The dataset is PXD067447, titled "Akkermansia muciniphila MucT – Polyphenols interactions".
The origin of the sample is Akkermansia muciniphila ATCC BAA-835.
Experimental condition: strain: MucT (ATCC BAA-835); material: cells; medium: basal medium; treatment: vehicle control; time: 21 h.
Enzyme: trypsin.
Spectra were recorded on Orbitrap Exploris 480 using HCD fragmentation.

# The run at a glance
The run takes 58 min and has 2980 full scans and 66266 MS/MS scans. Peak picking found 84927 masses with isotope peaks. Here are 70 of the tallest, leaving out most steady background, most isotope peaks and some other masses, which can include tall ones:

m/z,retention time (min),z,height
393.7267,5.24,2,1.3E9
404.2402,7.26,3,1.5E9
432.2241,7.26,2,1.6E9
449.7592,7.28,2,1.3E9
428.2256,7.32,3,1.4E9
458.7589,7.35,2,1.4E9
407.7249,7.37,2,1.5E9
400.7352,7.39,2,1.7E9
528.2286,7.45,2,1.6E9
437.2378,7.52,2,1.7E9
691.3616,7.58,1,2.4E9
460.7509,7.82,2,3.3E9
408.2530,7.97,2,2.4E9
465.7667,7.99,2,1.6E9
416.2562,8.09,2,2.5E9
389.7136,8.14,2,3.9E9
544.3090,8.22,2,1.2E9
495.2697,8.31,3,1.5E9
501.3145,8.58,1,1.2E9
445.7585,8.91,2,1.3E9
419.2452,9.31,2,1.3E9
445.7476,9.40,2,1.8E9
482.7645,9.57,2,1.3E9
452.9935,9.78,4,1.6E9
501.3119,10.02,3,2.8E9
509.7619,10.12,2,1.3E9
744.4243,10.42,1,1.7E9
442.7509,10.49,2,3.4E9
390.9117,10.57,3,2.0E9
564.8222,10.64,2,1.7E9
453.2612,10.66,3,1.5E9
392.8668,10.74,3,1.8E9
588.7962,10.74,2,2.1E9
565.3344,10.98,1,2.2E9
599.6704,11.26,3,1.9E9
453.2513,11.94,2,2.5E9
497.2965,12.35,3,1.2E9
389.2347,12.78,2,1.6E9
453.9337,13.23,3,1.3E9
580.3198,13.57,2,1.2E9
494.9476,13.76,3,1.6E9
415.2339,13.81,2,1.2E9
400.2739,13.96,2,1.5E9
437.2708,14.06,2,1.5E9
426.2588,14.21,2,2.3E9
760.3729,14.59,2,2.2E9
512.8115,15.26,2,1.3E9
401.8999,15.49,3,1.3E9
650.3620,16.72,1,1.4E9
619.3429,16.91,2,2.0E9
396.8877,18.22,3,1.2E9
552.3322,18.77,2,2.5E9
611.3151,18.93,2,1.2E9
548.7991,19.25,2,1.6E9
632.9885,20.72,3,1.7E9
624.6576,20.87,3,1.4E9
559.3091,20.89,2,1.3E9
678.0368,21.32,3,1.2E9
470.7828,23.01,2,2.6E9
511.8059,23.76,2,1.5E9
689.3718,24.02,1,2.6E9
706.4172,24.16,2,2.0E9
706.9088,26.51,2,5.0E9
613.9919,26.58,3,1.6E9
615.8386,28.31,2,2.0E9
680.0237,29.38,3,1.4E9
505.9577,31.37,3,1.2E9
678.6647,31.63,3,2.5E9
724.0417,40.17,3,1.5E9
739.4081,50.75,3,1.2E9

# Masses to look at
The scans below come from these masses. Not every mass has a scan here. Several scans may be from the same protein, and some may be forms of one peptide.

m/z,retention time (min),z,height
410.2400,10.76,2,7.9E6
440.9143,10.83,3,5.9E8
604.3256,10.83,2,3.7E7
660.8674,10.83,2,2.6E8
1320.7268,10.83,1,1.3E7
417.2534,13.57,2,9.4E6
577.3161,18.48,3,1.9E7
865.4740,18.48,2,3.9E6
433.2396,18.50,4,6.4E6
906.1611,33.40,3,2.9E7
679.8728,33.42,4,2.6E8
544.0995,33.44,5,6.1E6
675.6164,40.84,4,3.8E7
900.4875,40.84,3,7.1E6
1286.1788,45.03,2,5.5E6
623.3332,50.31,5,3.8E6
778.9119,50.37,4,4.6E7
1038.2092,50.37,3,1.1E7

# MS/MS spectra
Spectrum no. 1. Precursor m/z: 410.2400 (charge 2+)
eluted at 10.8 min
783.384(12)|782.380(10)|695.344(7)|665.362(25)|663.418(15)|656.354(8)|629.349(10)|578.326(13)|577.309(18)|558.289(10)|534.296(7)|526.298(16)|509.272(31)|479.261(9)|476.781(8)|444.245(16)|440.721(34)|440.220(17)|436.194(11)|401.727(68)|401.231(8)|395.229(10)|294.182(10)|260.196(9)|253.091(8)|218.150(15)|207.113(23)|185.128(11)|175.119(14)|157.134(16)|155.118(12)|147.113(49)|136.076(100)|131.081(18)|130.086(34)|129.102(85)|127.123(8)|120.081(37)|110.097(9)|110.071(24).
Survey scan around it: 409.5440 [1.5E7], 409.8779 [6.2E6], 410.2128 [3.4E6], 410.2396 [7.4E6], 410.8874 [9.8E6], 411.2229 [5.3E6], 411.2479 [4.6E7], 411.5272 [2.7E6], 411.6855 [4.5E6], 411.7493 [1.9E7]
Sequence: [Delta:H(2)C(2)]-KSVANFK
ID confidence: 0.90
Protein: Large ribosomal subunit protein uL5 (rplE, B2UQM3)
Fragment matches: y1-H2O (129.102), precursor-NH3(2+) (401.727), y1 (147.113), imm. F (120.081), y1-NH3 (130.086), b5-NH3 (509.272), y6 (665.362), b5 (526.298), y5 (578.326), b1 (155.118), y2 (294.182), b4-NH3 (395.229), y4 (479.261), a1 (127.123), precursor-H2O(2+) (401.231)

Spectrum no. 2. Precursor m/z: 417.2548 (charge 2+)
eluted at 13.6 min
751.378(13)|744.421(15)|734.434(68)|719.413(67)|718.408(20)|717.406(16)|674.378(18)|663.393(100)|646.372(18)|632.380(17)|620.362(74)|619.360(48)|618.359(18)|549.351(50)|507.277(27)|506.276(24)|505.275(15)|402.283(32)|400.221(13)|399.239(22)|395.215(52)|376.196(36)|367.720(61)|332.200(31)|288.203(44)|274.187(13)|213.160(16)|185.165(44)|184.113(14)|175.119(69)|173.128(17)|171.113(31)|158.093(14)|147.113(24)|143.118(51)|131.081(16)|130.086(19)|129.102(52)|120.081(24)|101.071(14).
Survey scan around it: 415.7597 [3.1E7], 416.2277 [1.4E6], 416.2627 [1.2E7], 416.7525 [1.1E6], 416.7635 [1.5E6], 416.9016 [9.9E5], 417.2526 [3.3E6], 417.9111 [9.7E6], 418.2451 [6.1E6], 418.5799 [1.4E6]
Sequence: VANFKVR
ID confidence: 0.99
Protein: Large ribosomal subunit protein uL5 (rplE, B2UQM3)
Fragment matches: y5 (663.393), y1 (175.119), y6 (734.434), y6(2+) (367.720), a2 (143.118), y4 (549.351), y3 (402.283), y5(2+) (332.200), b2 (171.113), imm. F (120.081), y5-NH3 (646.372), y6-NH3 (717.406), y1-NH3 (158.093), y2 (274.187)

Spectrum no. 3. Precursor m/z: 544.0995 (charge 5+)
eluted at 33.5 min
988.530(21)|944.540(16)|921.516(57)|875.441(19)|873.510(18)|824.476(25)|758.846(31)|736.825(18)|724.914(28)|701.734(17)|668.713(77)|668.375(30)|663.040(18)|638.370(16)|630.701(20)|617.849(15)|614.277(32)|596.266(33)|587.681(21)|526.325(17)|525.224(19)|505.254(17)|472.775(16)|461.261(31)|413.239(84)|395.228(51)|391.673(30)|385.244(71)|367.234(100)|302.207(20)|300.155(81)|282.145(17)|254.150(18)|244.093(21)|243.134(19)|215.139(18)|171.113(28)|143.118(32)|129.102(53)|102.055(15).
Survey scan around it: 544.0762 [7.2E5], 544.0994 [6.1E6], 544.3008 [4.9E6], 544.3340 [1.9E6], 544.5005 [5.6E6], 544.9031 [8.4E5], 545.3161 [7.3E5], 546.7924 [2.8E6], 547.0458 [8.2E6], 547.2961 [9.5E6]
Sequence: QAVEDAVNEIAKITGQKPSVTYARK
ID confidence: 0.90
Protein: Large ribosomal subunit protein uL5 (rplE, B2UQM3)
Fragment matches: int(AVE) (300.155), y18(3+) (668.713), y8 (921.516), y1-H2O (129.102), b6-H2O (596.266), b6 (614.277), y8(2+) (461.261), y12(2+) (668.375), y13(2+) (724.914), y16(3+) (587.681), y17(3+) (630.701), b5-H2O (525.224), b3-NH3 (282.145), y19(3+) (701.734), y5 (638.370), y11(2+) (617.849), imm. E (102.055)

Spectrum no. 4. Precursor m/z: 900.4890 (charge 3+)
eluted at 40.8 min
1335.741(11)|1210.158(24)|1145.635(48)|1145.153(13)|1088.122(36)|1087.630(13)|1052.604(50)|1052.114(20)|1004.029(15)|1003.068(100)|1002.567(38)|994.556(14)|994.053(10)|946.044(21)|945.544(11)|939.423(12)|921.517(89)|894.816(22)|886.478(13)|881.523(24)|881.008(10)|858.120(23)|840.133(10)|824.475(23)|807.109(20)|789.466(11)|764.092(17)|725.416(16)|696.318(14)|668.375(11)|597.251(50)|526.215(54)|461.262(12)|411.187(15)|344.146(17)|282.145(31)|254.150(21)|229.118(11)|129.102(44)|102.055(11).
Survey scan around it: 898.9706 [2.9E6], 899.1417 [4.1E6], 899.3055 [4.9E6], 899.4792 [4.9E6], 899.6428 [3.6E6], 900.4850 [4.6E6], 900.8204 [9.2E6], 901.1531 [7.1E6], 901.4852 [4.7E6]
Relative to scan 3, the neutral mass is about 17.02 Da lighter. The peaks in common include scan 3's y8, y8(2+) and y12(2+). Shifted by that mass: that scan's b6 to 597.251.
Sequence: [Gln->pyro-Glu]-QAVEDAVNEIAKITGQKPSVTYARK
ID confidence: 0.90
Protein: Large ribosomal subunit protein uL5 (rplE, B2UQM3)
Fragment matches: y8 (921.517), b5 (526.215), b6 (597.251), y1-H2O (129.102), y18(2+) (1002.567), b3 (282.145), precursor-NH3(3+) (894.816), a3 (254.150), y17(2+) 13C (946.044), y19(2+) (1052.114), int(VED) (344.146), b4 (411.187), y18-NH3(2+) 13C (994.556), b7 (696.318), y20(2+) (1087.630), y8(2+) (461.262), int(VE) (229.118), y12(2+) (668.375), y12 (1335.741), imm. E (102.055), y17(2+) (945.544), y18-NH3(2+) (994.053)

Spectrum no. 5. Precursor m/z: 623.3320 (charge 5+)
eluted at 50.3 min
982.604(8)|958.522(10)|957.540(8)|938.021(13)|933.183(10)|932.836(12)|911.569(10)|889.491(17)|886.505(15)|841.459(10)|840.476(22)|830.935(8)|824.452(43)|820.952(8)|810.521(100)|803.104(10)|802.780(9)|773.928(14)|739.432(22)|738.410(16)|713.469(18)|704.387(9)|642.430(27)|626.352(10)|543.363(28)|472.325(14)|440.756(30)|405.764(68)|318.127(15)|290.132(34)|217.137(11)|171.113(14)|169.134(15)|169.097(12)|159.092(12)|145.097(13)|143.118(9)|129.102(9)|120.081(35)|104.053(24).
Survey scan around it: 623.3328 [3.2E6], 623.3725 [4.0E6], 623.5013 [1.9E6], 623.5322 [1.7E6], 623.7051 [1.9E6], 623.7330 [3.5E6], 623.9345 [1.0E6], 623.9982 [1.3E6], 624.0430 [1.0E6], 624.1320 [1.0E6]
Sequence: MWEFLDRFINITAPNIRDFRGLPYK
ID confidence: 0.90
Protein: Large ribosomal subunit protein uL5 (rplE, B2UQM3)
Fragment matches: y14(2+) (824.452), imm. F (120.081), a2 (290.132), y7(2+) (440.756), imm. M (104.053), y21(3+) (840.476), y22(3+) (889.491), y12(2+) (738.410), b2 (318.127), y13(2+) (773.928), y16(2+) (938.021), imm. W (159.092), y20(3+) (802.780), y1-H2O (129.102)
Further peaks fit a co-eluting peptide: VAVNEILFATPAVAAIIR (3+, m/z 623.37): b2 (171.113), y4 (472.325), y5 (543.363), b6 (626.352), y6 (642.430), y7 (713.469), b7 (739.432), y8 (810.521), b8 (886.505), y9 (911.569), b9 (957.540), y10 (982.604)

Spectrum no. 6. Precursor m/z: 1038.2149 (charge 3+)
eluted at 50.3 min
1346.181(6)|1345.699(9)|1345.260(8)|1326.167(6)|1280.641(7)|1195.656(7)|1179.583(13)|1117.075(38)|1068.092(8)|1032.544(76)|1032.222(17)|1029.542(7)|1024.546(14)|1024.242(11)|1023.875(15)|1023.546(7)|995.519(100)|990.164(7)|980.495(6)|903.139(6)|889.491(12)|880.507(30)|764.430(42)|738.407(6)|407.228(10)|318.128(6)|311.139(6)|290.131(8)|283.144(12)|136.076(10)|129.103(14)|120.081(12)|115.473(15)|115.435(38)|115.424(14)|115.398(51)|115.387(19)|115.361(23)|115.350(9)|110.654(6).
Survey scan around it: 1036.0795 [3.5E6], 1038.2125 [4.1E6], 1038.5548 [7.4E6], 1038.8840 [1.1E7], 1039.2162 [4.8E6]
The same neutral mass as scan 5, at another charge and at about the same time. Shared peaks include scan 5's b2, y12(2+) and y22(3+).
Sequence: MWEFLDRFINITAPNIRDFRGLPYK
ID confidence: 0.90
Protein: Large ribosomal subunit protein uL5 (rplE, B2UQM3)
Fragment matches: y8 (995.519), precursor-NH3(3+) (1032.544), b18(2+) (1117.075), y7 (880.507), precursor-H2O(3+) (1032.222), y1-H2O (129.103), y22(3+) (889.491), imm. F (120.081), imm. Y (136.076), y3 (407.228), a2 (290.131), y18(2+) (1068.092), y12(2+) (738.407), b2 (318.128)

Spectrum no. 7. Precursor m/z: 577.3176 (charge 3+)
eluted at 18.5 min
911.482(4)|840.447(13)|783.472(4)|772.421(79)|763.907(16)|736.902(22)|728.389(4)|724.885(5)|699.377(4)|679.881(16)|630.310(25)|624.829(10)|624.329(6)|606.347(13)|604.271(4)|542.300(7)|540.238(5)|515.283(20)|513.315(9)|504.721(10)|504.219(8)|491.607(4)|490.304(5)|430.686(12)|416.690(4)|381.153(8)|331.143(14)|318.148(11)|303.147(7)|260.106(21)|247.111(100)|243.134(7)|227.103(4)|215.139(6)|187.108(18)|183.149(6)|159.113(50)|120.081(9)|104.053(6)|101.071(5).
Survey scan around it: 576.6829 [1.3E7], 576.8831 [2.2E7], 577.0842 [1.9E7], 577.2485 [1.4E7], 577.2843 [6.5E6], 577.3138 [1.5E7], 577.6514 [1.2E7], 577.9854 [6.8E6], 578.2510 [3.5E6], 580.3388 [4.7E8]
Sequence: SVANFKVREGEPLGAR
ID confidence: 0.90
Protein: Large ribosomal subunit protein uL5 (rplE, B2UQM3)
Fragment matches: y14(2+) (772.421), a2 (159.113), y13(2+) (736.902), y14(3+) (515.283), b2 (187.108), y14-NH3(2+) (763.907), y12(2+) (679.881), y11(2+) (606.347), imm. F (120.081), y5 (513.315), y10(2+) (542.300), int(EP) (227.103), y7 (699.377), y13-NH3(2+) (728.389), y13(3+) (491.607)

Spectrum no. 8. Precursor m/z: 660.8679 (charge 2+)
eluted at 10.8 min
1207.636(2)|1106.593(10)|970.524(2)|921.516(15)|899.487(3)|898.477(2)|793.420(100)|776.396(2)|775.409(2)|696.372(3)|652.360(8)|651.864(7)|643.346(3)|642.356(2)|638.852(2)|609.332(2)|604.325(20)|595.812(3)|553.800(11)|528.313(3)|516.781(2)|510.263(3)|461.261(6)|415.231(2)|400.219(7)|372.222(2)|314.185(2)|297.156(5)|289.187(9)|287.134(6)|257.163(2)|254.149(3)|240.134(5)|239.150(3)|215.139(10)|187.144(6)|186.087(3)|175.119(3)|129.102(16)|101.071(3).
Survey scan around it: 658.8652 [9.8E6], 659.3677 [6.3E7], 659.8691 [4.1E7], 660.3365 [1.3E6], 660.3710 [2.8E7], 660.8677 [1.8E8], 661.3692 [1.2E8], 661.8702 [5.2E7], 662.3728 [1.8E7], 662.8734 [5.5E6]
Sequence: ITGQKPSVTYAR
ID confidence: 0.99
Protein: Large ribosomal subunit protein uL5 (rplE, B2UQM3)
Fragment matches: y7 (793.420), y11(2+) (604.325), y8 (921.516), y10(2+) (553.800), y10 (1106.593), b2 (215.139), precursor-NH3(2+) (652.360), b4 (400.219), precursor-H2O(2+) (651.864), int(TGQ) (287.134), y8(2+) (461.261), a2 (187.144), y4 (510.263), y6 (696.372), y1 (175.119), int(GQ) (186.087), b3-H2O (254.149), b5 (528.313), imm. Q (101.071), y11-NH3(2+) (595.812), a4 (372.222), y5 (609.332), int(GQK) (314.185), y9-NH3(2+) (516.781), y11 (1207.636), int(TGQK) (415.231), y7-NH3 (776.396), y7-H2O (775.409), int(QK) (257.163)

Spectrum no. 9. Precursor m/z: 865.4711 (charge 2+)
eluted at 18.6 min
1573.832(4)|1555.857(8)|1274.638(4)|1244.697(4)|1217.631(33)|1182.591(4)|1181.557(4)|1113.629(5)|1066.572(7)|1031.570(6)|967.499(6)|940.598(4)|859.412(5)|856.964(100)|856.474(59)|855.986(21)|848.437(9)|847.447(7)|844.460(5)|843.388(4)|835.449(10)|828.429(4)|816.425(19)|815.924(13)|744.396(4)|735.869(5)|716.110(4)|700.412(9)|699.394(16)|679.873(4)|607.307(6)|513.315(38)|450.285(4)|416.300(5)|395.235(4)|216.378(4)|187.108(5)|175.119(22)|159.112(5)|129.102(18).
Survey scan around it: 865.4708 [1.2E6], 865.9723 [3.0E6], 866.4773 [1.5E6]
Same neutral mass as scan 7, in a different charge state and at about the same time. Recurring here: that scan's b2, y5 and y12(2+).
Sequence: SVANFKVREGEPLGAR
ID confidence: 0.90
Protein: Large ribosomal subunit protein uL5 (rplE, B2UQM3)
Fragment matches: precursor-NH3(2+) (856.964), precursor-H2O(2+) (856.474), y5 (513.315), b11 (1217.631), y1 (175.119), y10-NH3 (1066.572), b9 (1031.570), y9-NH3 (967.499), b2 (187.108), a2 (159.112), y12(2+) (679.873), y8 (828.429)

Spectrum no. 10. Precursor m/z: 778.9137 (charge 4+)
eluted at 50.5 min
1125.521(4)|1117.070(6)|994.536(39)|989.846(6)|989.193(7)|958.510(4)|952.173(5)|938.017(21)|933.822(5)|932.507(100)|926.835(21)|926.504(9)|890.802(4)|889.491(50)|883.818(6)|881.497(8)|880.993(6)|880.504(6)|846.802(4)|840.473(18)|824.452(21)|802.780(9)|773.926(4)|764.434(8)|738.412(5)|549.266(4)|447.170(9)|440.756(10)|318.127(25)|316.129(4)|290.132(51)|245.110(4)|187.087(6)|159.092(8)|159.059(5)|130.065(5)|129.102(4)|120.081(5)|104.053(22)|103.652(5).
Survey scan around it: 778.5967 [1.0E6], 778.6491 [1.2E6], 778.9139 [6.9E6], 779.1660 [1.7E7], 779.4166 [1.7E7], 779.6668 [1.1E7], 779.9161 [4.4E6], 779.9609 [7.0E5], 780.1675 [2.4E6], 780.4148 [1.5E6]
Same neutral mass as scan 5, in a different charge state and at about the same time. The peaks in common include that scan's y7(2+), y12(2+), y13(2+), y14(2+), y16(2+), y20(3+), y21(3+) and y22(3+).
Sequence: MWEFLDRFINITAPNIRDFRGLPYK
ID confidence: 0.99
Protein: Large ribosomal subunit protein uL5 (rplE, B2UQM3)
Fragment matches: y23(3+) (932.507), a2 (290.132), y22(3+) (889.491), y24(3+) (994.536), b2 (318.127), imm. M (104.053), y14(2+) (824.452), y16(2+) (938.017), y21(3+) (840.473), y7(2+) (440.756), y20(3+) (802.780), b3 (447.170), y19(3+) (764.434), imm. W (159.092), y15(2+) 13C (881.497), y15(2+) (880.993), b18(2+) (1117.070), y7 (880.504), imm. F (120.081), y12(2+) (738.412), y1-H2O (129.102), int(WE) (316.129), y13(2+) (773.926), b8 (1125.521)

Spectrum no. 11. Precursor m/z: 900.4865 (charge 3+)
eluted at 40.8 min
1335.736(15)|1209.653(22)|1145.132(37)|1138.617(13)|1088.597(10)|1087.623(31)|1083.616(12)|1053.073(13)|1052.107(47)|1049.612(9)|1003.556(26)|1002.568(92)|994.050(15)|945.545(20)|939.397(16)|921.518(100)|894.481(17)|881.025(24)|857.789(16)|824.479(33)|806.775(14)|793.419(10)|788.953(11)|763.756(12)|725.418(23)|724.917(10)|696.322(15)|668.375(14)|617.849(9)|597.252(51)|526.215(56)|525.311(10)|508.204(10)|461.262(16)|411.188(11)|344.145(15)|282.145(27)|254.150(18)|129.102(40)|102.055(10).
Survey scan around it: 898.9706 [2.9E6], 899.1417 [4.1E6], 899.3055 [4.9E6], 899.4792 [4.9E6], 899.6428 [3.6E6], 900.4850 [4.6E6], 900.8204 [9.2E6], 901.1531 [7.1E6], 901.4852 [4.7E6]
Same precursor as scan 4 and at about the same time. Shared peaks include that scan's y8, y8(2+), y12, y12(2+), y17(2+), y18(2+), y19(2+) and y20(2+).
Sequence: [Gln->pyro-Glu]-QAVEDAVNEIAKITGQKPSVTYARK
ID confidence: 0.99
Protein: Large ribosomal subunit protein uL5 (rplE, B2UQM3)
Fragment matches: y8 (921.518), y18(2+) (1002.568), b5 (526.215), b6 (597.252), y19(2+) (1052.107), y1-H2O (129.102), y21(2+) (1145.132), y20(2+) (1087.623), b3 (282.145), y16(2+) (881.025), y22(2+) (1209.653), y17(2+) (945.545), a3 (254.150), precursor-H2O(3+) (894.481), y8(2+) (461.262), y18-NH3(2+) (994.050), int(VED) (344.145), y12 (1335.736), b7 (696.322), y22(3+) (806.775), y12(2+) (668.375), b4 (411.188), b5-H2O (508.204), imm. E (102.055), y9(2+) (525.311), y13(2+) (724.917), y11(2+) (617.849), y9 (1049.612)

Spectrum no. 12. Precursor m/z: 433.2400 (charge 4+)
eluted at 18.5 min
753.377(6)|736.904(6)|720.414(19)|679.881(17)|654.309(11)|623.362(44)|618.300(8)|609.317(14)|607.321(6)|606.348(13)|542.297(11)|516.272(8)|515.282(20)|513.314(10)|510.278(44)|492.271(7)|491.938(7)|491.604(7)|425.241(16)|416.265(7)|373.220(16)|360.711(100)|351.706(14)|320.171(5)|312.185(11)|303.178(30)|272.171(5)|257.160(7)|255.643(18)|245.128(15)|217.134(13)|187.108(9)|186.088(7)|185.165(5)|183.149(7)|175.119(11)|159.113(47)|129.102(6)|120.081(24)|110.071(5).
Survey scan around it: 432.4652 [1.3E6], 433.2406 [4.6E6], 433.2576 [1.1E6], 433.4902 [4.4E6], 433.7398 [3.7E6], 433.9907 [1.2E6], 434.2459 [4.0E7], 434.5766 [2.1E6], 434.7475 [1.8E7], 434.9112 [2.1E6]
The same neutral mass as scan 7, at another charge and at about the same time. Recurring here: scan 7's b2, y5, y10(2+), y11(2+), y12(2+), y13(2+), y13(3+) and y14(3+).
Sequence: SVANFKVREGEPLGAR
ID confidence: 0.99
Protein: Large ribosomal subunit protein uL5 (rplE, B2UQM3)
Fragment matches: a2 (159.113), y3 (303.178), imm. F (120.081), y14(3+) (515.282), y12(2+) (679.881), b11(2+) (609.317), y11(2+) (606.348), y10(2+) (542.297), y1 (175.119), y5 (513.314), b2 (187.108), y13(3+) 13C2 (492.271), y13(3+) 13C (491.938), y5(2+) (257.160), y13(3+) (491.604), y4 (416.265), y13(2+) (736.904)

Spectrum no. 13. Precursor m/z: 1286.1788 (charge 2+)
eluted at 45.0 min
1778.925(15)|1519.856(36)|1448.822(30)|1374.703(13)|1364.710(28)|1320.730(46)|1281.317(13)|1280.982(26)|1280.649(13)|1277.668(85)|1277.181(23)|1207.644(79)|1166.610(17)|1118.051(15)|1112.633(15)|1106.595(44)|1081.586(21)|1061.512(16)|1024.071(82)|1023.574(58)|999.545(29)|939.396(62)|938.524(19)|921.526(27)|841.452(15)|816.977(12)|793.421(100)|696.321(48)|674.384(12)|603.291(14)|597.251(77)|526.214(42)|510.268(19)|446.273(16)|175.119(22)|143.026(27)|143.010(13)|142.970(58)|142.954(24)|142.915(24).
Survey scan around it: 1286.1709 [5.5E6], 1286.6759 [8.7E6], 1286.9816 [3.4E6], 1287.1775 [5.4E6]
Relative to scan 11, the neutral mass is about 128.09 Da lighter. Recurring here: that scan's b5, b6 and b7. Shifted by that mass, divided by the ion's charge: scan 11's y8 to 793.421 (y7 here), y12 to 1207.644 (y11 here), y16(2+) to 816.977 (y15(2+) here), y18(2+) to 938.524 (y17(2+) here), y20(2+) to 1023.574 (y19(2+) here).
Sequence: [Gln->pyro-Glu]-QAVEDAVNEIAKITGQKPSVTYAR
ID confidence: 0.99
Protein: Large ribosomal subunit protein uL5 (rplE, B2UQM3)
Fragment matches: y7 (793.421), precursor-NH3(2+) (1277.668), y19(2+) 13C (1024.071), y11 (1207.644), b6 (597.251), y19(2+) (1023.574), b7 (696.321), y12 (1320.730), y10 (1106.595), b5 (526.214), y14 (1519.856), y13 (1448.822), b13 (1364.710), precursor-H2O(2+) (1277.181), y1 (175.119), y17(2+) (938.524), y4 (510.268), b17 (1778.925), y15(2+) (816.977)

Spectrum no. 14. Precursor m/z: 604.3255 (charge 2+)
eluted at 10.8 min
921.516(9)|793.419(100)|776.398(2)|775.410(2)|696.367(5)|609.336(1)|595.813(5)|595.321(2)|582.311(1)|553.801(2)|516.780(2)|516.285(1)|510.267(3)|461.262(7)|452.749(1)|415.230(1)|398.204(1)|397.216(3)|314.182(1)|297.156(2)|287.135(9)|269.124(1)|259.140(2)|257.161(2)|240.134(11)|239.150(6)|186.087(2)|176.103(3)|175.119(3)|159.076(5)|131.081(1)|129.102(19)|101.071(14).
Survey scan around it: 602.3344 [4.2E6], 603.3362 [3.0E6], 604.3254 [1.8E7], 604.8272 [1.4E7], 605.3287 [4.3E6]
Relative to scan 8, this peptide measures about 113.08 Da lighter. The two peak together, so the shorter may have broken off the longer in the ion source. Recurring here: scan 8's y1, y4, y5, y6, y7, y8, y8(2+) and y10(2+). Shifted by that mass: that scan's b4 to 287.135 (b3 here), b5 to 415.230 (b4 here).
Sequence: TGQKPSVTYAR
ID confidence: 0.99
Protein: Large ribosomal subunit protein uL5 (rplE, B2UQM3)
Fragment matches: y7 (793.419), imm. Q (101.071), b3 (287.135), y8 (921.516), y8(2+) (461.262), precursor-NH3(2+) (595.813), b2 (159.076), y6 (696.367), y1 (175.119), y7(2+) (397.216), y4 (510.267), y7-NH3 (776.398), y9-NH3(2+) (516.780), y10(2+) (553.801), y7-H2O (775.410), precursor-H2O(2+) (595.321), a3 (259.140), int(QK) (257.161), int(GQ) (186.087), y5 (609.336), y9-H2O(2+) (516.285), b4 (415.230), a2 (131.081), b4-NH3 (398.204), int(GQK) (314.182), y8-NH3(2+) (452.749), b3-H2O (269.124)

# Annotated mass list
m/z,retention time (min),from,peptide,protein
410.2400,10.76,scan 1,[Delta:H(2)C(2)]-KSVANFK,rplE
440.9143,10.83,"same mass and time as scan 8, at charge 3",ITGQKPSVTYAR,rplE
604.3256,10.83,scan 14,TGQKPSVTYAR,rplE
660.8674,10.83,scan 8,ITGQKPSVTYAR,rplE
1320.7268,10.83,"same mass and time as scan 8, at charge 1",ITGQKPSVTYAR,rplE
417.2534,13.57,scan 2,VANFKVR,rplE
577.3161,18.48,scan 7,SVANFKVREGEPLGAR,rplE
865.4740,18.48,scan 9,SVANFKVREGEPLGAR,rplE
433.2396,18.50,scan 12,SVANFKVREGEPLGAR,rplE
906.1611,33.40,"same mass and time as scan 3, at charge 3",QAVEDAVNEIAKITGQKPSVTYARK,rplE
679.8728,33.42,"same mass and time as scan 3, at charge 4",QAVEDAVNEIAKITGQKPSVTYARK,rplE
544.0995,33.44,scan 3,QAVEDAVNEIAKITGQKPSVTYARK,rplE
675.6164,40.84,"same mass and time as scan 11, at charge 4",[Gln->pyro-Glu]-QAVEDAVNEIAKITGQKPSVTYARK,rplE
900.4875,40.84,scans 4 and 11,[Gln->pyro-Glu]-QAVEDAVNEIAKITGQKPSVTYARK,rplE
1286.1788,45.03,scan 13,[Gln->pyro-Glu]-QAVEDAVNEIAKITGQKPSVTYAR,rplE
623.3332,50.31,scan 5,MWEFLDRFINITAPNIRDFRGLPYK,rplE
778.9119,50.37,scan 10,MWEFLDRFINITAPNIRDFRGLPYK,rplE
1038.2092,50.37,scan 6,MWEFLDRFINITAPNIRDFRGLPYK,rplE

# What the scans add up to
- Scans 1, 2, 3, 4, 5, 6, 7, 8, 9, 10, 11, 12, 13 and 14: 8 peptides of Large ribosomal subunit protein uL5 (rplE, B2UQM3). These scans cover residues 50-90 and 98-122 of its 193 residues.